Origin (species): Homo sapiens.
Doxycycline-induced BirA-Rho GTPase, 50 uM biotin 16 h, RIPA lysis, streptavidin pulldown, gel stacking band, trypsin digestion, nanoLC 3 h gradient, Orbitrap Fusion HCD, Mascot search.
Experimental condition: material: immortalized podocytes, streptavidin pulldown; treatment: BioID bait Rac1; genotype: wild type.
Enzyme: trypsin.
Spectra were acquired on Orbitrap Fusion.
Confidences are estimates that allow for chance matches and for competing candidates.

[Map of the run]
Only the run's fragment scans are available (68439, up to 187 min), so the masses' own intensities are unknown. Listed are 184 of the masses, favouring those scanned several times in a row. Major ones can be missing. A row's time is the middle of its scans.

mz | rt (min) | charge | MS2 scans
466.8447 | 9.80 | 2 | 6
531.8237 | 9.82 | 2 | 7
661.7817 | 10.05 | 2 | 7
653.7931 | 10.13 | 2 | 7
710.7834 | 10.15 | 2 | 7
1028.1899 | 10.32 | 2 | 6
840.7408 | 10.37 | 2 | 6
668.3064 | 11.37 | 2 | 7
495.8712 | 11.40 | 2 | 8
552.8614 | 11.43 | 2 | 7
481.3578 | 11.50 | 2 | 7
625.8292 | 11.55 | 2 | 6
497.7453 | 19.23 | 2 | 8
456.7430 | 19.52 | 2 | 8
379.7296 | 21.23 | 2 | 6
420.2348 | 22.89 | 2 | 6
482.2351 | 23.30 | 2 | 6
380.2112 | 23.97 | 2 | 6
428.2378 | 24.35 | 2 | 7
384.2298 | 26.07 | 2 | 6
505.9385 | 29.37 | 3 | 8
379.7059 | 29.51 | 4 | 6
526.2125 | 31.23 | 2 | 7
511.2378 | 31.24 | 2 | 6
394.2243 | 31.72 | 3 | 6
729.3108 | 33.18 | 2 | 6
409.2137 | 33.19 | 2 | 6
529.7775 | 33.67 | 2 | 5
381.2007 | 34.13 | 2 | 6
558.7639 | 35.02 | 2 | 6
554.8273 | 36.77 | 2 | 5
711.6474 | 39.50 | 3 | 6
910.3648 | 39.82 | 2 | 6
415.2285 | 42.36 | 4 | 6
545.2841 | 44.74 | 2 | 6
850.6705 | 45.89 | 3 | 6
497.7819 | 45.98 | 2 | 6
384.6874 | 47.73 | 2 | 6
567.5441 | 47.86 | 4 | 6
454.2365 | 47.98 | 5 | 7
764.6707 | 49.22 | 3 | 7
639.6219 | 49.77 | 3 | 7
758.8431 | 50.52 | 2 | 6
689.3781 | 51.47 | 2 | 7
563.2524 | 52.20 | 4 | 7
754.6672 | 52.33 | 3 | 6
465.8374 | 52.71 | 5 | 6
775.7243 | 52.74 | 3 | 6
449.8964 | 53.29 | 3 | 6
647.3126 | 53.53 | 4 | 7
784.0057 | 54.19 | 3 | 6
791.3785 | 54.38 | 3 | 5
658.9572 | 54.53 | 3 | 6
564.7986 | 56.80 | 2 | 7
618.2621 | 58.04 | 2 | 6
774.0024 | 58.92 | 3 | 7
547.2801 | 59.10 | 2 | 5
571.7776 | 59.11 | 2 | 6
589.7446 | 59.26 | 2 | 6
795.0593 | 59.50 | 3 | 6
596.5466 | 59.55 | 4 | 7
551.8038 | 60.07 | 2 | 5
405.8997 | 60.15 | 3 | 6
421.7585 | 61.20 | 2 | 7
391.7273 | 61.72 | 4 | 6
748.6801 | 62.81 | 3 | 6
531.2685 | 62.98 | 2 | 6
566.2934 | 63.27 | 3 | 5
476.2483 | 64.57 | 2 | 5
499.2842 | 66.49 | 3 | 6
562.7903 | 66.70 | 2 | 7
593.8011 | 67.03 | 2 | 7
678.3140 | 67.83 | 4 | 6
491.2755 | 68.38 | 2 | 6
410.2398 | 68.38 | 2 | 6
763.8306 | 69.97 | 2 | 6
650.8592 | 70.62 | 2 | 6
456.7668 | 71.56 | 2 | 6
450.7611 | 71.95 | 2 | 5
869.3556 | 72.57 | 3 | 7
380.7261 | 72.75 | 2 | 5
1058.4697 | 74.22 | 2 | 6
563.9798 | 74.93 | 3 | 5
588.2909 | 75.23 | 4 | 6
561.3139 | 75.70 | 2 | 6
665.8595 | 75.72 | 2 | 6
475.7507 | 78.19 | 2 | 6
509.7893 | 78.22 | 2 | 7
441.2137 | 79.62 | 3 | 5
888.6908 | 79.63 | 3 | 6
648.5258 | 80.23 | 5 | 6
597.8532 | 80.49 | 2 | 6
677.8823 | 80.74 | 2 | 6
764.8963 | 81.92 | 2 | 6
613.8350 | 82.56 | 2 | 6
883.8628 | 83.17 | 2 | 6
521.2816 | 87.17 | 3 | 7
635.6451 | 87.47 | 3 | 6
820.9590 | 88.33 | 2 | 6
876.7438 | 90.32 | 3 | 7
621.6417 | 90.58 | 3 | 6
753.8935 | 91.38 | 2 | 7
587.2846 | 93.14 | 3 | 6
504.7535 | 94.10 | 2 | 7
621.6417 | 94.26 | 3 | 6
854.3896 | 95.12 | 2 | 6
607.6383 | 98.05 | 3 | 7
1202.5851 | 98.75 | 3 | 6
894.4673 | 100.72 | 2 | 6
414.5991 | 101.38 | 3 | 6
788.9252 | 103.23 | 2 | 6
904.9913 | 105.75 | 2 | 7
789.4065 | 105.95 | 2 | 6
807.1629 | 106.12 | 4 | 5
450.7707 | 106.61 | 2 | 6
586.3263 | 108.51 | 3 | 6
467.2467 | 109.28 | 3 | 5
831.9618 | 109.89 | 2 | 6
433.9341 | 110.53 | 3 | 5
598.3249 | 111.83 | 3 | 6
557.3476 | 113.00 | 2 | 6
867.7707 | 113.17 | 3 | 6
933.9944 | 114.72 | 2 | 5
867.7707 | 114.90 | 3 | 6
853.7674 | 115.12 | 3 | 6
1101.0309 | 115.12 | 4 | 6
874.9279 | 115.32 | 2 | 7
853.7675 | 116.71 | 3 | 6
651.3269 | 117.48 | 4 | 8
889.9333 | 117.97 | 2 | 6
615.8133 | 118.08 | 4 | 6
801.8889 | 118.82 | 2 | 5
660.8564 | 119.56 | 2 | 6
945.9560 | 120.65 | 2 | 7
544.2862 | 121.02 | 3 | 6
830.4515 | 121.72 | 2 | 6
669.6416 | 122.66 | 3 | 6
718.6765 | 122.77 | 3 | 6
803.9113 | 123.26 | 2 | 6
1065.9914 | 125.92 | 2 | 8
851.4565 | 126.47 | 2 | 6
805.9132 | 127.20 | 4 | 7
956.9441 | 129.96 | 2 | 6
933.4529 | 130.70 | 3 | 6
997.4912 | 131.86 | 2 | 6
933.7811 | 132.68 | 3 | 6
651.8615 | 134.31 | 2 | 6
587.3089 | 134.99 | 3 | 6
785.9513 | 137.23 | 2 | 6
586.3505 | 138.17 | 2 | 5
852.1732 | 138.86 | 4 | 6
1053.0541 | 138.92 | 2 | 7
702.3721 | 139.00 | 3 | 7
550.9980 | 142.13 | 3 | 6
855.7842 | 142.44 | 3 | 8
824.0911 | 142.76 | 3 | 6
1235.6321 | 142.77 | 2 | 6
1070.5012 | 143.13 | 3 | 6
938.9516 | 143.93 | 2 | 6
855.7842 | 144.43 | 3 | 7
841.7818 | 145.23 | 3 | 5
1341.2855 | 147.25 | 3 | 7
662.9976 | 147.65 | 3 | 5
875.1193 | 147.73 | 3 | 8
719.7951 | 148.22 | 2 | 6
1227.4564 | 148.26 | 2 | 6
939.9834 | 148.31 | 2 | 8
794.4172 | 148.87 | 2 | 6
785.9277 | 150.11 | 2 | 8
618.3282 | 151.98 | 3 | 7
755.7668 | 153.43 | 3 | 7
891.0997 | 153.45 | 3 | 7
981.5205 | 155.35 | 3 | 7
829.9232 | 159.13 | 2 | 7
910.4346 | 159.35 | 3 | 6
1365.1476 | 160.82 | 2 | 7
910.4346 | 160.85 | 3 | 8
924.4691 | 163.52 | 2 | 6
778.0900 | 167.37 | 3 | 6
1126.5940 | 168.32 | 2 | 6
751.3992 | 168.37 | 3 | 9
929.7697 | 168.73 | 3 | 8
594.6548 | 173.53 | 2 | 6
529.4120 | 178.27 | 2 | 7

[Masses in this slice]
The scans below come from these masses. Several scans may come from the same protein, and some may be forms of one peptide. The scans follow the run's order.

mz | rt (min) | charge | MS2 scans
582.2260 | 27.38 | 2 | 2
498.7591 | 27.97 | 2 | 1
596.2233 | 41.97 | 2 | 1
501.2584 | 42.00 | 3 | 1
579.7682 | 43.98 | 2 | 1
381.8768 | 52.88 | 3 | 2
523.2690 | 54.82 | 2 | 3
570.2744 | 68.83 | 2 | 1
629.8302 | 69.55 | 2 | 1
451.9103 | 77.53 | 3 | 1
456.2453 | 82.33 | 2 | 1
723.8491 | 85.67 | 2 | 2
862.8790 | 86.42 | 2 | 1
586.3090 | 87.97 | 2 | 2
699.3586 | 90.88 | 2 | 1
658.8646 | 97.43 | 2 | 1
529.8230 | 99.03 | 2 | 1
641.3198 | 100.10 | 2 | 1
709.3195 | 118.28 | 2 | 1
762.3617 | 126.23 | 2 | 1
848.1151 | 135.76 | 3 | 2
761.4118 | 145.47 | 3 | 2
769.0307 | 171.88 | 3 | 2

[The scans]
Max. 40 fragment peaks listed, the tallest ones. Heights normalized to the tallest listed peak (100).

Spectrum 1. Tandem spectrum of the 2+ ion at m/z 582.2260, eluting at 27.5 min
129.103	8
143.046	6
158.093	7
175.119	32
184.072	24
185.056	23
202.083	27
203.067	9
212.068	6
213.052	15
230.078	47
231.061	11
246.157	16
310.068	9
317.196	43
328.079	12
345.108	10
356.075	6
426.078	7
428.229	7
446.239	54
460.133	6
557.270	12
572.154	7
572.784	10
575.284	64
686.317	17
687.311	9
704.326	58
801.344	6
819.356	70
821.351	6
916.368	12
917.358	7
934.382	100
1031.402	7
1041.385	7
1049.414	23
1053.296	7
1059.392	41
Peak annotations:
175.119  y1
246.157  y2
317.196  y3
446.239  y4
575.284  y5
704.326  y6
819.356  y7
934.382  y8
1049.414  y9
230.078  b2
345.108  b3
460.133  b4
158.093  y1-NH3
428.229  y4-H2O
557.270  y5-H2O
686.317  y6-H2O
687.311  y6-NH3
801.344  y7-H2O
916.368  y8-H2O
917.358  y8-NH3
1031.402  y9-H2O
212.068  b2-H2O
213.052  b2-NH3
328.079  b3-NH3
572.154  b5-NH3
202.083  a2
203.067  int. DD-CO
231.061  int. DD
Candidates:
  NDDDEEEAAR: high, 99%
Source protein: Caldesmon (CALD1, Q05682)

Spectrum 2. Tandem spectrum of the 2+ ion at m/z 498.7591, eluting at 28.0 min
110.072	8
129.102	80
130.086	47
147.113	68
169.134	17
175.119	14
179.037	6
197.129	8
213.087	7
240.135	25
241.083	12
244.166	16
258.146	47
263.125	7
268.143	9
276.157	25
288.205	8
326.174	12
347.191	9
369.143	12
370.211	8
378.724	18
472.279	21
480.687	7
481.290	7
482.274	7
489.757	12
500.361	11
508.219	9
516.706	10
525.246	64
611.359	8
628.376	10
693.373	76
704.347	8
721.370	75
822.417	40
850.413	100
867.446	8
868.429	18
Peak annotations:
147.113  y1
276.157  y2
472.279  y4
628.376  y5
378.724  y6++
241.083  b2
369.143  b3
525.246  b4
263.125  b4++
721.370  b6
850.413  b7
129.102  y1-H2O
130.086  y1-NH3
258.146  y2-H2O
611.359  y5-NH3
370.211  y6-NH3++
508.219  b4-NH3
704.347  b6-NH3
213.087  a2
693.373  a6
822.417  a7
489.757  parent-H2O++
169.134  int. PV-CO
197.129  int. PV
326.174  int. PVE
481.290  int. QRPV
482.274  int. RPVE
Candidates:
  (pyro)-QEQRPVEK: high, 99%
Source protein: TRAF2 and NCK-interacting protein kinase (TNIK, Q9UKE5)

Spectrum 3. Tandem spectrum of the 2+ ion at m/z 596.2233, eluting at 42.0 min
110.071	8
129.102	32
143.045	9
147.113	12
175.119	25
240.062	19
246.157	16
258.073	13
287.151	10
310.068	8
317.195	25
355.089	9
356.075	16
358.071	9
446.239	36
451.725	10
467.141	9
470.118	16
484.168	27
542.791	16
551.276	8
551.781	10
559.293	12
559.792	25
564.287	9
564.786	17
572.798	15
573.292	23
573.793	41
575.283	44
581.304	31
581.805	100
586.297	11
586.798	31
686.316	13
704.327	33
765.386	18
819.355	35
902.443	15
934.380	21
Against scan 1, the neutral mass is about 27.99 Da heavier. Recurring here: that scan's y1, y2, y3, y4, y5, y6, y7 and y8. Moved by the same mass: scan 1's b2 to 258.073.
Peak annotations:
175.119  y1
246.157  y2
317.195  y3
446.239  y4
575.283  y5
704.327  y6
819.355  y7
934.380  y8
143.045  b1
258.073  b2
686.316  y6-H2O
240.062  b2-H2O
355.089  b3-H2O
356.075  b3-NH3
470.118  b4-H2O
Candidates:
  (fo)-NDDDEEEAAR: fairly high, 85%
  something else: very low, 15%
Source protein: Caldesmon (CALD1, Q05682)

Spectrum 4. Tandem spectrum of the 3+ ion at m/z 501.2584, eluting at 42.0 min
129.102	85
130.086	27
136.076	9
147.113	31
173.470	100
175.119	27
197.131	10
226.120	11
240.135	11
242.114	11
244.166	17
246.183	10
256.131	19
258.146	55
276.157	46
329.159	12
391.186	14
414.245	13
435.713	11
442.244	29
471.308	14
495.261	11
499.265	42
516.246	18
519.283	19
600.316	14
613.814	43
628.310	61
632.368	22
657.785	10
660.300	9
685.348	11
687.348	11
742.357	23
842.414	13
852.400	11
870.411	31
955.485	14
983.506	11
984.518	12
Peak annotations:
147.113  y1
276.157  y2
391.186  y3
519.283  y4
632.368  y5
329.159  b3
442.244  b4
499.265  b5
628.310  b6
742.357  b7
870.411  b8
435.713  b8++
983.506  b9
613.814  b11++
129.102  y1-H2O
130.086  y1-NH3
258.146  y2-H2O
852.400  b8-H2O
600.316  a6
842.414  a8
495.261  parent-H2O+++
984.518  b9 isotope
Candidates:
  (fo)-RGSIGENQIKDEK: low, 60%
  RGS(fo)IGENQIKDEK: very low, 25%
  something else: very low, 15%
Source protein: a variant or close relative of Caldesmon (CALD1, Q05682)

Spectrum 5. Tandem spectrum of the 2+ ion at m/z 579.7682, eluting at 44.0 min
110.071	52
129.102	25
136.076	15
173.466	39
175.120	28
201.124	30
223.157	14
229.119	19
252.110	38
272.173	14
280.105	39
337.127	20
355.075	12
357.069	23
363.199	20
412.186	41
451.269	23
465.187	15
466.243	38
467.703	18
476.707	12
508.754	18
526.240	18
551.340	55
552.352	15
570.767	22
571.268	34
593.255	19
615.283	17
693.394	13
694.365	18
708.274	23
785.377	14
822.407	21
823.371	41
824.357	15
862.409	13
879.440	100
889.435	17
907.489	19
Peak annotations:
175.120  y1
451.269  y3
694.365  y5
822.407  y6
879.440  y7
508.754  y8++
280.105  b3
337.127  b4
465.187  b5
593.255  b6
708.274  b7
862.409  y7-NH3
252.110  a3
570.767  parent-H2O++
201.124  int. DL-CO
229.119  int. DL
110.071  imm(H)
136.076  imm(Y)
Candidates:
  (fo)-GGHGQQDLYR: fairly high, 85%
  something else: very low, 15%
Source protein: TBC1 domain family member 10B (TBC1D10B, Q4KMP7)

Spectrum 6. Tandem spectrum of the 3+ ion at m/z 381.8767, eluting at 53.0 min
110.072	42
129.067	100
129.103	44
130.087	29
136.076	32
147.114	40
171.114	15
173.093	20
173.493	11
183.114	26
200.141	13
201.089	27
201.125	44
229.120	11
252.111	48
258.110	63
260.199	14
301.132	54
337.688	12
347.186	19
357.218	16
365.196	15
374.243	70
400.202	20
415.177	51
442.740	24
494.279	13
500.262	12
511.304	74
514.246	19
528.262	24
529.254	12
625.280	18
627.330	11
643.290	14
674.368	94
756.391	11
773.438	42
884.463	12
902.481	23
Peak annotations:
147.114  y1
260.199  y2
374.243  y3
511.304  y4
674.368  y5
337.688  y5++
773.438  y6
902.481  y7
171.114  b2
129.103  y1-H2O
130.087  y1-NH3
357.218  y3-NH3
494.279  y4-NH3
884.463  y7-H2O
442.740  y7-H2O++
129.067  int. GA
173.093  int. AE-CO
201.089  int. AE
201.125  int. EV-CO
229.120  int. EV
252.111  int. HN
258.110  int. GAE
301.132  int. YH
365.196  int. HNL
400.202  int. VYH
415.177  int. YHN
514.246  int. VYHN
528.262  int. YHNL
110.072  imm(H)
136.076  imm(Y)
Candidates:
  IGAEVYHNLK: high, 99%
Source protein: Alpha-enolase (ENO1, P06733)

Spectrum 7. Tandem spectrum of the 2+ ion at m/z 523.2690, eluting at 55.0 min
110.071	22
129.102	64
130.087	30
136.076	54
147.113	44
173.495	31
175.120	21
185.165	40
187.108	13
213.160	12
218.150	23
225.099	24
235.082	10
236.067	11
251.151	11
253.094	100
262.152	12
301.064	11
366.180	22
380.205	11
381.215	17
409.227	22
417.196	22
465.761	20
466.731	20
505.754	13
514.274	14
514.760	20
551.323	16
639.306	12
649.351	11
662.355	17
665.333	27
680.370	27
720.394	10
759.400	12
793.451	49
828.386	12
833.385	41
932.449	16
Peak annotations:
147.113  y1
218.150  y2
381.215  y3
551.323  y5
680.370  y6
793.451  y7
465.761  y8++
253.094  b2
366.180  b3
665.333  b6
828.386  b7
129.102  y1-H2O
130.087  y1-NH3
662.355  y6-H2O
235.082  b2-H2O
225.099  a2
514.274  parent-H2O++
514.760  parent-NH3++
251.151  int. HL
110.071  imm(H)
136.076  imm(Y)
Candidates:
  DHLEGLYAK: high, 99%
Source protein: Partitioning defective 3 homolog B (PARD3B, Q8TEW8)

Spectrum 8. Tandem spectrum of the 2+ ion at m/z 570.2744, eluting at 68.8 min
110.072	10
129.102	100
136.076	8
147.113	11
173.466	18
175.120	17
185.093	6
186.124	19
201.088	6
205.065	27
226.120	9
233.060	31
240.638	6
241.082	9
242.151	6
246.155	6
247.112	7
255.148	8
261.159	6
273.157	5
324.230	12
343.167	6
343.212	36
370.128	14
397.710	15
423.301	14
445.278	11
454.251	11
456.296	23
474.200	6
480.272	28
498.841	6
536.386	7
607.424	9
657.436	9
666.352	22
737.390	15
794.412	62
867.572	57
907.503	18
Peak annotations:
175.120  y1
246.155  y2
343.212  y3
480.272  y4
666.352  y5
737.390  y6
794.412  y7
397.710  y7++
907.503  y8
454.251  y8++
233.060  b2
474.200  b5
205.065  a2
242.151  int. IGA
110.072  imm(H)
Candidates:
  AC(cm)IGAWHPAR: high, 99%
Source protein: Large ribosomal subunit protein uL3 (RPL3, P39023) (or a close relative)

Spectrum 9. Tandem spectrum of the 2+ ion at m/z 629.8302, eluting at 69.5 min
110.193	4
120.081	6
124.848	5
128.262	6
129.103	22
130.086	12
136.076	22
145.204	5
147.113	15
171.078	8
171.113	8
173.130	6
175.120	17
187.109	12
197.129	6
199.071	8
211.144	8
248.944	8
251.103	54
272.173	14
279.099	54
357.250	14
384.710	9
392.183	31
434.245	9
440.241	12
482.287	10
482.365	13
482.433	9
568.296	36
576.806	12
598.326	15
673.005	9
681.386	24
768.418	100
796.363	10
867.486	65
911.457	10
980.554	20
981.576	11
Peak annotations:
175.120  y1
440.241  y3
568.296  y4
681.386  y5
768.418  y6
384.710  y6++
867.486  y7
434.245  y7++
980.554  y8
279.099  b2
392.183  b3
251.103  a2
187.109  int. VS
136.076  imm(Y)
Candidates:
  DYLVSLQHQR: high, 99%
Source protein: TRAF2 and NCK-interacting protein kinase (TNIK, Q9UKE5)

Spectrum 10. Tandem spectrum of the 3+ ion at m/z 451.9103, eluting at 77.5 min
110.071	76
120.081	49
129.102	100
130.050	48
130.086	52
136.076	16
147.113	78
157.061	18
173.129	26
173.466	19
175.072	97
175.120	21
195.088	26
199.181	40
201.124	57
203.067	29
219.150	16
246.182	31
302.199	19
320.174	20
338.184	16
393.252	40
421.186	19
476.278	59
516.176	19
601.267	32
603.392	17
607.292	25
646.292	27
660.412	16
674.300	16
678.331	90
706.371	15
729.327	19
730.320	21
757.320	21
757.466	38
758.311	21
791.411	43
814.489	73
Peak annotations:
147.113  y1
246.182  y2
393.252  y3
603.392  y5
302.199  y5++
660.412  y6
757.466  y7
814.489  y8
476.278  y9++
203.067  b2
129.102  y1-H2O
130.086  y1-NH3
175.072  a2
173.129  int. SI-CO
195.088  int. HG
201.124  int. SI
320.174  int. SIH-H2O
338.184  int. SIH
110.071  imm(H)
120.081  imm(F)
Candidates:
  DSSIHGPGPIFVK: high, 99%
Source protein: Partitioning defective 3 homolog B (PARD3B, Q8TEW8)

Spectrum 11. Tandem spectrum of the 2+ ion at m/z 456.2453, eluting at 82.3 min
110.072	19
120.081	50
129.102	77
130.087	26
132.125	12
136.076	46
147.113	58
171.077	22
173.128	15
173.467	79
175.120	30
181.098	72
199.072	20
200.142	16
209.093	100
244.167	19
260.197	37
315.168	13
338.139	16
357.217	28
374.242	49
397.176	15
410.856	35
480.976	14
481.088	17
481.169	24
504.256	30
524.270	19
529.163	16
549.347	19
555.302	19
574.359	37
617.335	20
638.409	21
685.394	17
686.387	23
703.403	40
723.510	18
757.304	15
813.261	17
Peak annotations:
147.113  y1
260.197  y2
374.242  y3
244.167  y4++
574.359  y5
703.403  y6
209.093  b2
338.139  b3
129.102  y1-H2O
130.087  y1-NH3
357.217  y3-NH3
685.394  y6-H2O
181.098  a2
315.168  int. SIN
Candidates:
  (pyro)-QPESINLK: high, 99%
Source protein: Partitioning defective 3 homolog B (PARD3B, Q8TEW8)

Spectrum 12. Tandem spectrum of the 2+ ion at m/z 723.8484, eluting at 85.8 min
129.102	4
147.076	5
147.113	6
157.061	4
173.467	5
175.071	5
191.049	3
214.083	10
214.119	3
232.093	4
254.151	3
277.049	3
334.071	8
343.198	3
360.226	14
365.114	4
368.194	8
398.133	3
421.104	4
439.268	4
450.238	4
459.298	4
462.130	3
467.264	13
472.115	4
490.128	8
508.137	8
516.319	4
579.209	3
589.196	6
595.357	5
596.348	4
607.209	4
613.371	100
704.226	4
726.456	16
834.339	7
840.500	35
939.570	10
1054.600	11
Peak annotations:
147.113  y1
360.226  y3
459.298  y4
516.319  y5
613.371  y6
726.456  y7
840.500  y8
939.570  y9
1054.600  y10
175.071  b2
232.093  b3
508.137  b5
607.209  b6
834.339  b8
129.102  y1-H2O
343.198  y3-NH3
596.348  y6-NH3
157.061  b2-H2O
214.083  b3-H2O
490.128  b5-H2O
589.196  b6-H2O
704.226  b7-NH3
147.076  a2
579.209  a6
214.119  int. VN
254.151  int. PGV
277.049  int. C(cm)D
334.071  int. GC(cm)D
368.194  int. PGVN
421.104  int. SGC(cm)D
467.264  int. PGVNV
Candidates:
  SSGC(cm)DVNLPGVNVK: high, 99%
Source protein: Neuroblast differentiation-associated protein AHNAK (AHNAK, Q09666)

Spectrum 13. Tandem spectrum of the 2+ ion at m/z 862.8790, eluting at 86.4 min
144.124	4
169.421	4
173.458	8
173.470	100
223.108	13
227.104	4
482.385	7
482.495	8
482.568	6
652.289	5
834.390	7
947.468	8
Peak annotations:
834.390  y8
947.468  y9
223.108  a2
Candidates:
  SYDGPEEIEADGLSDK: low, 60%
  something else: low, 40%
Source protein: Partitioning defective 3 homolog B (PARD3B, Q8TEW8), if the peptide is right

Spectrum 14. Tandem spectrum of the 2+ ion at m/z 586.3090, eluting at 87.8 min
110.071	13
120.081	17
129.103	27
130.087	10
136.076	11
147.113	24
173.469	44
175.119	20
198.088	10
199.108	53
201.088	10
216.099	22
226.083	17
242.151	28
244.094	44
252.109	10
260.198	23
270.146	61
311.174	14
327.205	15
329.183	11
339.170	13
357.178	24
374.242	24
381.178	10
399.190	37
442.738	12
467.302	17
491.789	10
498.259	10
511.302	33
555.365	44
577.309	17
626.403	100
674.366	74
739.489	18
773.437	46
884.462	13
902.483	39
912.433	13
Relative to scan 6, this peptide measures about 28.00 Da heavier. The peaks in common include scan 6's y1, y2, y3, y4, y5, y6 and y7. Shifted by that mass: that scan's b2 to 199.108.
Peak annotations:
147.113  y1
260.198  y2
374.242  y3
511.302  y4
674.366  y5
773.437  y6
902.483  y7
199.108  b2
270.146  b3
399.190  b4
498.259  b5
912.433  b8
129.103  y1-H2O
130.087  y1-NH3
884.462  y7-H2O
442.738  y7-H2O++
381.178  b4-H2O
242.151  a3
577.309  parent-H2O++
201.088  int. AE
252.109  int. HN
357.178  int. GAEV
110.071  imm(H)
136.076  imm(Y)
Candidates:
  (fo)-IGAEVYHNLK: fairly high, 90%
Source protein: Alpha-enolase (ENO1, P06733)

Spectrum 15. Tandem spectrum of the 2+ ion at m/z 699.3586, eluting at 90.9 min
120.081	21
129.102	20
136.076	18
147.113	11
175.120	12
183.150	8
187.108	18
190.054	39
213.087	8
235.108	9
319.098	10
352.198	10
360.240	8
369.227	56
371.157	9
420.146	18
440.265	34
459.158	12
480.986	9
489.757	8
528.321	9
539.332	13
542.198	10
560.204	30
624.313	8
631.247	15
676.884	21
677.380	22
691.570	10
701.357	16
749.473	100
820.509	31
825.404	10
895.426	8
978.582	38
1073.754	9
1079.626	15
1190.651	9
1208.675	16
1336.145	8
Peak annotations:
175.120  y1
369.227  y3
440.265  y4
539.332  y5
749.473  y7
820.509  y8
978.582  y10
1079.626  y11
1208.675  y12
190.054  b1
319.098  b2
420.146  b3
352.198  y3-NH3
1190.651  y12-H2O
459.158  b4-H2O
560.204  b5-H2O
631.247  b6-H2O
Candidates:
  (ac)-M(ox)ETGTAPLVAPPR: high, 99%
Source protein: TBC1 domain family member 10B (TBC1D10B, Q4KMP7)

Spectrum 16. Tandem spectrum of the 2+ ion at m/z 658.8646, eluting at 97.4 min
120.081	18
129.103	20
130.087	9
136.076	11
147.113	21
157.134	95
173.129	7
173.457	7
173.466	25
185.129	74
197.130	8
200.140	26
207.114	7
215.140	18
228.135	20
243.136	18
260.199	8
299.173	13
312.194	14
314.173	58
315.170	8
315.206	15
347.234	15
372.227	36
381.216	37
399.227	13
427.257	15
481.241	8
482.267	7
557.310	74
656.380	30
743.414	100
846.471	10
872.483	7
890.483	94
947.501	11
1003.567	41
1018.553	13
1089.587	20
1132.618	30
Peak annotations:
147.113  y1
315.206  y3
372.227  y4
557.310  y6
656.380  y7
743.414  y8
890.483  y9
1003.567  y10
1132.618  y11
185.129  b2
314.173  b3
427.257  b4
129.103  y1-H2O
130.087  y1-NH3
200.140  y2-H2O
872.483  y9-H2O
157.134  a2
215.140  int. IE-CO
243.136  int. IE
120.081  imm(F)
Candidates:
  AIELFSVGQGPAK: high, 99%
Source protein: Glycylpeptide N-tetradecanoyltransferase 1 (NMT1, P30419)

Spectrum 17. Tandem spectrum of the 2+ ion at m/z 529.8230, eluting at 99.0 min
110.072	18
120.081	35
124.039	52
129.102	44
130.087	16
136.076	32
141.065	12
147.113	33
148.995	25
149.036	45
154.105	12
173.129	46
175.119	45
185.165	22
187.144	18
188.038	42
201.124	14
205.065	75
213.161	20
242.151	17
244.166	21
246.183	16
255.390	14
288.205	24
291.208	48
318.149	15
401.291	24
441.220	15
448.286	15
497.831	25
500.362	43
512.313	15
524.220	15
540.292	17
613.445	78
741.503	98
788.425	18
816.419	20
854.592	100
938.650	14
Peak annotations:
175.119  y1
288.205  y2
401.291  y3
500.362  y4
613.445  y5
741.503  y6
854.592  y7
205.065  b2
318.149  b3
141.065  b2-CH4SO
Candidates:
  GM(ox)IQLVILR: high, 99%
Source protein: Partitioning defective 3 homolog B (PARD3B, Q8TEW8)

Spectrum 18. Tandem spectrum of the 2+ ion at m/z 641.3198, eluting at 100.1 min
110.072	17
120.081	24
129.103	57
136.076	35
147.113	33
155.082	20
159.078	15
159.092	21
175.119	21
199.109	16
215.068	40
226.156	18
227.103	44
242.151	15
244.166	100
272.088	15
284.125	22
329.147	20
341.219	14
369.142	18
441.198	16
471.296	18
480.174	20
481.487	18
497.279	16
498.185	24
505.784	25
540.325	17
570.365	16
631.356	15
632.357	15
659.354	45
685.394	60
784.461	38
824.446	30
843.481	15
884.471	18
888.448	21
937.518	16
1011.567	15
Peak annotations:
147.113  y1
244.166  y2
471.296  y4
570.365  y5
685.394  y6
784.461  y7
505.784  y9++
215.068  b2
272.088  b3
369.142  b4
498.185  b5
129.103  y1-H2O
226.156  y2-H2O
480.174  b5-H2O
284.125  int. EGP
329.147  int. DVN
441.198  int. PEVD
Candidates:
  (fo)-GEGPEVDVNLPK: fairly high, 90%
Source protein: Neuroblast differentiation-associated protein AHNAK (AHNAK, Q09666)

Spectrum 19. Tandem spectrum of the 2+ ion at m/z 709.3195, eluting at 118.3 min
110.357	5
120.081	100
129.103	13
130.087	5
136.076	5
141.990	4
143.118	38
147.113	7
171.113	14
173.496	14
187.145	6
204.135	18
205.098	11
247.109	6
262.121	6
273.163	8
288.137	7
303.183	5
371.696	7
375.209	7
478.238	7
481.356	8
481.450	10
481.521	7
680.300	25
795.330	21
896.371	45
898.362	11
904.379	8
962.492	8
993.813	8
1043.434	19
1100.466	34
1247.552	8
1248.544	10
Peak annotations:
147.113  y1
204.135  y2
478.238  y4
680.300  y6
795.330  y7
896.371  y8
1043.434  y9
1100.466  y10
1247.552  y11
171.113  b2
375.209  b4
129.103  y1-H2O
130.087  y1-NH3
143.118  a2
205.098  int. FG
120.081  imm(F)
1248.544  y11 isotope
Candidates:
  GIFGFTDSDC(cm)IGK: high, 99%
Source protein: Tryptophan--tRNA ligase, cytoplasmic (WARS1, P23381)

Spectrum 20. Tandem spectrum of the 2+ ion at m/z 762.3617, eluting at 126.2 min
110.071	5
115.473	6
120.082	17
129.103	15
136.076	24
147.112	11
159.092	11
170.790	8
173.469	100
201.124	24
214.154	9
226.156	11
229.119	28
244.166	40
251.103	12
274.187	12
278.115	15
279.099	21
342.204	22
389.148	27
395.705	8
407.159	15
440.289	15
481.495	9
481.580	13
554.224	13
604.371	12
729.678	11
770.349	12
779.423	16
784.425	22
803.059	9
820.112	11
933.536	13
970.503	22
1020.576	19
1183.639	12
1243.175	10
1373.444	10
Peak annotations:
147.112  y1
244.166  y2
440.289  y4
784.425  y7
970.503  y8
279.099  b2
407.159  b3
554.224  b4
129.103  y1-H2O
226.156  y2-H2O
389.148  b3-H2O
251.103  a2
120.082  imm(F)
136.076  imm(Y)
159.092  imm(W)
Candidates:
  (fo)-SYQFWDTQPVPK: medium, 65%
  S(fo)YQFWDTQPVPK: very low, 20%
  something else: very low, 15%
Source protein: Glycylpeptide N-tetradecanoyltransferase 1 (NMT1, P30419)

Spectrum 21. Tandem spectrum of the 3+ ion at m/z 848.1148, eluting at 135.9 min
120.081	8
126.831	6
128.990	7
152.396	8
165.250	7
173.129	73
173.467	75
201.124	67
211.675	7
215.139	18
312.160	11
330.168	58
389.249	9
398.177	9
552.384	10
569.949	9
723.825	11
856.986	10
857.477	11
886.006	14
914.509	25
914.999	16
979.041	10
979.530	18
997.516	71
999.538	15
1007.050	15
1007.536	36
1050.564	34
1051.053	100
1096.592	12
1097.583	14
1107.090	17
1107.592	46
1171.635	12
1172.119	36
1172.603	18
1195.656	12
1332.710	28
Peak annotations:
997.516  y9
1096.592  y10
1195.656  y11
1332.710  y12
856.986  y16++
1007.050  y20++
1050.564  y21++
1107.090  y22++
1171.635  y23++
201.124  b2
330.168  b3
312.160  b3-H2O
173.129  a2
120.081  imm(F)
Candidates:
  TVEISGEGGPLGIHVVPFFSSLSGR: fairly high, 90%
Source protein: Partitioning defective 3 homolog B (PARD3B, Q8TEW8)

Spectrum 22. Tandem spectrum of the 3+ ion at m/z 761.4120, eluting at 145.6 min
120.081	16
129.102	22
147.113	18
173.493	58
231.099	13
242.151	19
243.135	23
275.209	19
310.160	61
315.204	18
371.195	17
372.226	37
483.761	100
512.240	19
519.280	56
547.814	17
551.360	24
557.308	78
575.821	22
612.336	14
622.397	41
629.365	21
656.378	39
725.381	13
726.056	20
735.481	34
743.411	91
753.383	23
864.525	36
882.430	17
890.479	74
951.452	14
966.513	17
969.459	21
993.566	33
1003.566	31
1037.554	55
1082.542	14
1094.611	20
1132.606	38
Relative to scan 16, the neutral mass is about 965.50 Da heavier. Shared peaks include that scan's y3, y4, y6, y7, y8, y9, y10 and y11.
Peak annotations:
147.113  y1
315.204  y3
372.226  y4
557.308  y6
656.378  y7
743.411  y8
890.479  y9
1003.566  y10
1132.606  y11
242.151  b2
371.195  b3
612.336  b5
966.513  b6
483.761  b6++
1037.554  b7
519.280  b7++
575.821  b8++
129.102  y1-H2O
243.135  int. EI
120.081  imm(F)
Candidates:
  IQEIQK(bio)AIELFSVGQGPAK: fairly high, 90%
Source protein: Glycylpeptide N-tetradecanoyltransferase 1 (NMT1, P30419)

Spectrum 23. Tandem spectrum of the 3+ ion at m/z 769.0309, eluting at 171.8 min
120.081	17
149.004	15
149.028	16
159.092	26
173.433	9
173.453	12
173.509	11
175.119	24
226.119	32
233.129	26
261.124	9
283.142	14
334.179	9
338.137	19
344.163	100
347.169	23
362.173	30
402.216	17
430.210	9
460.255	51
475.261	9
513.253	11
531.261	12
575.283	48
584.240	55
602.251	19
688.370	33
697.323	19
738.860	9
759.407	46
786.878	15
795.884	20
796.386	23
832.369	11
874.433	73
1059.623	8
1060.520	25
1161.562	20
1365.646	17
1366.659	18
Peak annotations:
175.119  y1
347.169  y3
460.255  y4
575.283  y5
688.370  y6
759.407  y7
874.433  y8
1060.520  y9
1161.562  y10
1365.646  y12
795.884  y14++
338.137  b3
602.251  b5
786.878  y14-H2O++
584.240  b5-H2O
697.323  b6-H2O
226.119  int. PQ
233.129  int. PY-CO
261.124  int. PY
283.142  int. PQG
344.163  int. PYT-H2O
362.173  int. PYT
430.210  int. PQGF
475.261  int. PYTL
531.261  int. PQGFT
120.081  imm(F)
159.092  imm(W)
796.386  y14++ isotope
1366.659  y12 isotope
Candidates:
  (pyro)-QEPYTLPQGFTWDALDLGDR: high, 99%
Source protein: Glycylpeptide N-tetradecanoyltransferase 1 (NMT1, P30419)

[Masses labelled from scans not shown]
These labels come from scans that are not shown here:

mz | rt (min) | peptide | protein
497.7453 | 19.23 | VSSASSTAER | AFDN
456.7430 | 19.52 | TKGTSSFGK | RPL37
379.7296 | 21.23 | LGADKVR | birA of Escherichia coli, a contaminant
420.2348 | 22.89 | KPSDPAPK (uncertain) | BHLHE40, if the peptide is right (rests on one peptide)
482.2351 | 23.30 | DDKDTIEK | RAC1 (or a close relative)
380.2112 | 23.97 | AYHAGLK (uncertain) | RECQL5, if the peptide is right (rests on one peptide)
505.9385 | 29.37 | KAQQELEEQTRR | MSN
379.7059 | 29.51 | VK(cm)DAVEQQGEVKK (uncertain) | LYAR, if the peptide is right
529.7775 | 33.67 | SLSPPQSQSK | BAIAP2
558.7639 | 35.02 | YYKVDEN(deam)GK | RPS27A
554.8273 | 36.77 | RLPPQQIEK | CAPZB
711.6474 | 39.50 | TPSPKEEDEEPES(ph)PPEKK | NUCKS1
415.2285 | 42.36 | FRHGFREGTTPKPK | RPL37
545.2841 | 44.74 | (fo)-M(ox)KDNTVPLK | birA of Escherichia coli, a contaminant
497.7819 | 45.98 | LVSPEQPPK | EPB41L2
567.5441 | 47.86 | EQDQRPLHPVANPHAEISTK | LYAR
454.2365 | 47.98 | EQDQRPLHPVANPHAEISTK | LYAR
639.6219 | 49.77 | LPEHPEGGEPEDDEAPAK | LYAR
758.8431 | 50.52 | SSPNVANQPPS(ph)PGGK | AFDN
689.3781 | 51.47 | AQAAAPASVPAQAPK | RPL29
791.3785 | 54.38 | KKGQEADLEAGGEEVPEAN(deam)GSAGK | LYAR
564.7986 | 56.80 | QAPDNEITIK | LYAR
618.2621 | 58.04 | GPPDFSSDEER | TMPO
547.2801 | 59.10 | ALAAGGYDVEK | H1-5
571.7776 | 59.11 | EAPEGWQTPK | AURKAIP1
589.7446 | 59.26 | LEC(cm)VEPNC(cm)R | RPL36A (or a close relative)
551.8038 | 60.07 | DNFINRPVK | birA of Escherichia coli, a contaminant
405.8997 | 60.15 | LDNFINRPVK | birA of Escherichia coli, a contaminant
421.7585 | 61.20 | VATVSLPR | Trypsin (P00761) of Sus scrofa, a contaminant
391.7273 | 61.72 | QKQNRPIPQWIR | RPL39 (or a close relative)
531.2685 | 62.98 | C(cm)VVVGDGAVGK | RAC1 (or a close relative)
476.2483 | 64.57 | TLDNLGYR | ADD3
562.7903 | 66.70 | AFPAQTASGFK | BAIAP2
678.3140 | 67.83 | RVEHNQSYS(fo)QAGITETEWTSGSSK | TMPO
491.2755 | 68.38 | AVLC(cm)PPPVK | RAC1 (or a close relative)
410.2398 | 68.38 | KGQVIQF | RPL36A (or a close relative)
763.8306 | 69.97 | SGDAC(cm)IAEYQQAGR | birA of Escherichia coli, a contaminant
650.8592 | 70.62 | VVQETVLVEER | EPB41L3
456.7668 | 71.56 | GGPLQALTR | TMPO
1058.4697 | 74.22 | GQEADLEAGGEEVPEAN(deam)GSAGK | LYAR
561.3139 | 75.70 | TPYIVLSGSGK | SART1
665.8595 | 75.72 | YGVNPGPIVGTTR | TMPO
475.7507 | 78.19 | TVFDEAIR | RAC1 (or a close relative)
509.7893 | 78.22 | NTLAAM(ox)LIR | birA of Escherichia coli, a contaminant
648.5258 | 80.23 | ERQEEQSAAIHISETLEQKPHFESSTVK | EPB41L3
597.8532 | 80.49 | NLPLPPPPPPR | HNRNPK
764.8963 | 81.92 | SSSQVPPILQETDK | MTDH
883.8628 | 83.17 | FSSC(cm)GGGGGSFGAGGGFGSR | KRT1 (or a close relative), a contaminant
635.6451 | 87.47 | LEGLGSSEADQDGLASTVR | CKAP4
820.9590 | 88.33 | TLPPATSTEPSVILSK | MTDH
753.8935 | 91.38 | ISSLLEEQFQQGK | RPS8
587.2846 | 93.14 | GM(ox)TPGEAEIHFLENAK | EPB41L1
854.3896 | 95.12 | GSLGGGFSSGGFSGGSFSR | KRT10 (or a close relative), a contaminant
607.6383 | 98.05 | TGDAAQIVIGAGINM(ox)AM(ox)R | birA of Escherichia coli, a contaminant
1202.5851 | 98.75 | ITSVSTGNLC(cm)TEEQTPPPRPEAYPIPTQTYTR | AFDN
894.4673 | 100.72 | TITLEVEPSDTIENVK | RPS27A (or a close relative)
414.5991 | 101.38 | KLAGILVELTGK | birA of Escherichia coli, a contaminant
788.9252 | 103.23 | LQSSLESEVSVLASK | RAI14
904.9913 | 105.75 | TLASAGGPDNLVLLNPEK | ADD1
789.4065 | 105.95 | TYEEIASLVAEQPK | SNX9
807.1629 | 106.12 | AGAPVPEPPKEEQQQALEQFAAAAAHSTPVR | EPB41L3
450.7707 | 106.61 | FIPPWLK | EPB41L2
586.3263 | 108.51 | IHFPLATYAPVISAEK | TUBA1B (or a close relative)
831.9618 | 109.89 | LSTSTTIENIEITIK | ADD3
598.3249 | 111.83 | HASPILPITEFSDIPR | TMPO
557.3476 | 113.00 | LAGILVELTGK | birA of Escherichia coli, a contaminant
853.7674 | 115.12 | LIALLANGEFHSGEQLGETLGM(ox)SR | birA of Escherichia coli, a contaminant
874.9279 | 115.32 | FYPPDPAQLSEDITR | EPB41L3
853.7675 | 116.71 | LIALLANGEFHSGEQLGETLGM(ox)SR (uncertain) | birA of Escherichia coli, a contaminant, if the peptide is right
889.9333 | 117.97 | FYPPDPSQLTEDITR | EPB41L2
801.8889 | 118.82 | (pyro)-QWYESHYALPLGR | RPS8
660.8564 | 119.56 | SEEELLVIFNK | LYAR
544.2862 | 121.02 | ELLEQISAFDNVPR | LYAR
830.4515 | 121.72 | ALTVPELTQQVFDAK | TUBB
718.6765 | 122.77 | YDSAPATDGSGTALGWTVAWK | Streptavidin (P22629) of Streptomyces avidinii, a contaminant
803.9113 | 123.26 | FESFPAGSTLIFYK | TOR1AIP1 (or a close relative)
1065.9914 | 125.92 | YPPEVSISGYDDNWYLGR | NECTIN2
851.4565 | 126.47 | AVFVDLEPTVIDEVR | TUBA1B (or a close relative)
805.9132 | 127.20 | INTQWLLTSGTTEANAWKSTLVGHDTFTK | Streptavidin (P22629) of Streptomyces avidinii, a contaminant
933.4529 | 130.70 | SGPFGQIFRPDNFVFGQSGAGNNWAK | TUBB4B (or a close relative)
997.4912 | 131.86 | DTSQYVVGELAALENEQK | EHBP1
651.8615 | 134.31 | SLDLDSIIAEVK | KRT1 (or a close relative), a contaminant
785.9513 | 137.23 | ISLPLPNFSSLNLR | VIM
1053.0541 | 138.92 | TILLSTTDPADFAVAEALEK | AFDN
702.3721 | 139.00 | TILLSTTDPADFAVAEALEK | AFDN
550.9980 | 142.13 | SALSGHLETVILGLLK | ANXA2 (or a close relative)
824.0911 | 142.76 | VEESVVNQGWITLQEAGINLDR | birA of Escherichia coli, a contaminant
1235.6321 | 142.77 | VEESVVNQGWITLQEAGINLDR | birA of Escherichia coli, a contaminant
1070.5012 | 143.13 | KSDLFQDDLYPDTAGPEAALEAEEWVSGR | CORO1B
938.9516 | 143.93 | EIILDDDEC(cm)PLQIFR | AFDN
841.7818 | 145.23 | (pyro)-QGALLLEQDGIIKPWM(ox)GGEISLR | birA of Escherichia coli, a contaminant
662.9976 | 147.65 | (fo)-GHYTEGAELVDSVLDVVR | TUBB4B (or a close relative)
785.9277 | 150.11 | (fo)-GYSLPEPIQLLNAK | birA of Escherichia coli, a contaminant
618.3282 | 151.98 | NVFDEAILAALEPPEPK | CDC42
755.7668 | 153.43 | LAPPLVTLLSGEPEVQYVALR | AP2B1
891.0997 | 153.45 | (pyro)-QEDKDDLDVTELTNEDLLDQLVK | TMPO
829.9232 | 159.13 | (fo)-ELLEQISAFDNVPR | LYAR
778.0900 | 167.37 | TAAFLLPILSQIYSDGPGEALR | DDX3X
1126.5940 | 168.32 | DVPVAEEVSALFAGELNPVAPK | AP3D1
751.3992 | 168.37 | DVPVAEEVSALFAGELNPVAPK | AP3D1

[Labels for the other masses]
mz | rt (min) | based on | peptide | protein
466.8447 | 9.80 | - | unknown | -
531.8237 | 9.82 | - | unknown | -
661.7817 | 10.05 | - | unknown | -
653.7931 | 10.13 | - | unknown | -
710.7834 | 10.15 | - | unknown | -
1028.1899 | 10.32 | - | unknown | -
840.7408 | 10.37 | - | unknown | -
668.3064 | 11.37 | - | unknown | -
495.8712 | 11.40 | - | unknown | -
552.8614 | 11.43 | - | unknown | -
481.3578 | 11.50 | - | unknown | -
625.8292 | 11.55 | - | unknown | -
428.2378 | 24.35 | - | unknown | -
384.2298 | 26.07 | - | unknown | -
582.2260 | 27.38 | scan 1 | NDDDEEEAAR | CALD1
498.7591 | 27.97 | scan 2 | (pyro)-QEQRPVEK | TNIK
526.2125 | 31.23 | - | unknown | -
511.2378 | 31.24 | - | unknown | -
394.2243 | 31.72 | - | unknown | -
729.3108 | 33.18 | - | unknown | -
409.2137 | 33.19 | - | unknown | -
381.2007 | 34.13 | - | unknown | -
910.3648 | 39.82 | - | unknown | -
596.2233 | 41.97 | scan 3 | (fo)-NDDDEEEAAR | CALD1
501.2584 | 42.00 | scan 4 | (fo)-RGSIGENQIKDEK (site uncertain) | a variant or close relative of CALD1
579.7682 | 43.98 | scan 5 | (fo)-GGHGQQDLYR | TBC1D10B
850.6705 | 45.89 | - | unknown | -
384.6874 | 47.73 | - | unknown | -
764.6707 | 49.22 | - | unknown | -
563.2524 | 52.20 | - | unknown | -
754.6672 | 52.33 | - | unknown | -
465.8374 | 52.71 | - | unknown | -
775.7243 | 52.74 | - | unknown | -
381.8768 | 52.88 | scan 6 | IGAEVYHNLK | ENO1
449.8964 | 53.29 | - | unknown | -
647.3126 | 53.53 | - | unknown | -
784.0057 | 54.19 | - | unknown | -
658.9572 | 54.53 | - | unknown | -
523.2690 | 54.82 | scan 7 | DHLEGLYAK | PARD3B
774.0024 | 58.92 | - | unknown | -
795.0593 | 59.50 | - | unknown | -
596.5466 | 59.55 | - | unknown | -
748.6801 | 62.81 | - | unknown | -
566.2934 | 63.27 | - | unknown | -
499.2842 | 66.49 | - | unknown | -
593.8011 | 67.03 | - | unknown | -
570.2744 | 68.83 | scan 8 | AC(cm)IGAWHPAR | RPL3 (or a close relative)
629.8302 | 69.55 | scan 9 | DYLVSLQHQR | TNIK
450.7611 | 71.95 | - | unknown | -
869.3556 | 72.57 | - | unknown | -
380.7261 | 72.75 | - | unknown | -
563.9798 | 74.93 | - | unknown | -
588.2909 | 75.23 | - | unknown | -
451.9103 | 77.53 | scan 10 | DSSIHGPGPIFVK | PARD3B
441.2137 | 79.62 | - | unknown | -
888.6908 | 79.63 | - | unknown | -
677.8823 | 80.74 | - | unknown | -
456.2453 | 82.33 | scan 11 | (pyro)-QPESINLK | PARD3B
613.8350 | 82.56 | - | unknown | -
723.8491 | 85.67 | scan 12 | SSGC(cm)DVNLPGVNVK | AHNAK
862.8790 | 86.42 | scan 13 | SYDGPEEIEADGLSDK (uncertain) | PARD3B, if the peptide is right
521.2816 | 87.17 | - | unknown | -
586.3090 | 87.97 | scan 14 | (fo)-IGAEVYHNLK | ENO1
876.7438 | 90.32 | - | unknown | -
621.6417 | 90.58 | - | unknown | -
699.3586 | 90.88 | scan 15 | (ac)-M(ox)ETGTAPLVAPPR | TBC1D10B
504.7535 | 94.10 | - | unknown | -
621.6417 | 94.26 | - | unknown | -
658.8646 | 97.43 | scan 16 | AIELFSVGQGPAK | NMT1
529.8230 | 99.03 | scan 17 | GM(ox)IQLVILR | PARD3B
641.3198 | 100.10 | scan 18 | (fo)-GEGPEVDVNLPK | AHNAK
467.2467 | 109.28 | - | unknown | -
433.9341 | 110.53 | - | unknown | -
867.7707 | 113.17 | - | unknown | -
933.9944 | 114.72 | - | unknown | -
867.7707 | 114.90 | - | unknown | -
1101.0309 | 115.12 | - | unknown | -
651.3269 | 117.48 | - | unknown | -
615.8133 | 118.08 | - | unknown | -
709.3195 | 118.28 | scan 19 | GIFGFTDSDC(cm)IGK | WARS1
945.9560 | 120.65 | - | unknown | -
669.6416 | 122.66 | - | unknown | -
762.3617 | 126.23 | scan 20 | (fo)-SYQFWDTQPVPK (site uncertain) | NMT1
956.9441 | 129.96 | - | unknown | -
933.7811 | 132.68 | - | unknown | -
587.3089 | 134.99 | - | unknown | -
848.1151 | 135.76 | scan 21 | TVEISGEGGPLGIHVVPFFSSLSGR | PARD3B
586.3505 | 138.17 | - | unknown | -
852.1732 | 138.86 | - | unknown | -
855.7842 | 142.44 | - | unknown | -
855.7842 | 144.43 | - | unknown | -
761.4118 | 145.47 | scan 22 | IQEIQK(bio)AIELFSVGQGPAK | NMT1
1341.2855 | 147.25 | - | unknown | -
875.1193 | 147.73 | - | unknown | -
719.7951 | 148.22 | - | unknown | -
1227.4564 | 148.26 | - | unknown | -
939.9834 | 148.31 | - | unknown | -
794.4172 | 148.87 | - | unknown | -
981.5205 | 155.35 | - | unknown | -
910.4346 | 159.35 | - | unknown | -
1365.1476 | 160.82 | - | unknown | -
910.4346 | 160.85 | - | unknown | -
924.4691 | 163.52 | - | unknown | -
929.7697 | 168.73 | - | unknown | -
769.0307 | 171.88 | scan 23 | (pyro)-QEPYTLPQGFTWDALDLGDR | NMT1
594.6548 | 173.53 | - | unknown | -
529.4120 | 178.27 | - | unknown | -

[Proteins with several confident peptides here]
- Scans 1, 3 and 4: 2 peptides of Caldesmon (CALD1, Q05682) or of its close relatives.
- Scans 2 and 9: 2 peptides of TRAF2 and NCK-interacting protein kinase (TNIK, Q9UKE5). These scans cover residues 498-515 of its 1360 residues.
- Scans 5 and 15: 2 peptides of TBC1 domain family member 10B (TBC1D10B, Q4KMP7). These scans cover residues 1-13 and 421-430 of its 808 residues.
- Scans 7, 10, 11, 17 and 21: 5 peptides of Partitioning defective 3 homolog B (PARD3B, Q8TEW8). These scans cover residues 203-227, 401-413, 582-590, 699-706 and 994-1002 of its 1205 residues. Scan 13 may belong here too.
- Scans 12 and 18: 2 peptides of Neuroblast differentiation-associated protein AHNAK (AHNAK, Q09666). These scans cover residues 1141-1152 and 5499-5512 of its 5890 residues.
- Scans 16, 20, 22 and 23: 4 peptides of Glycylpeptide N-tetradecanoyltransferase 1 (NMT1, P30419). These scans cover residues 89-107, 116-127 and 147-166 of its 496 residues.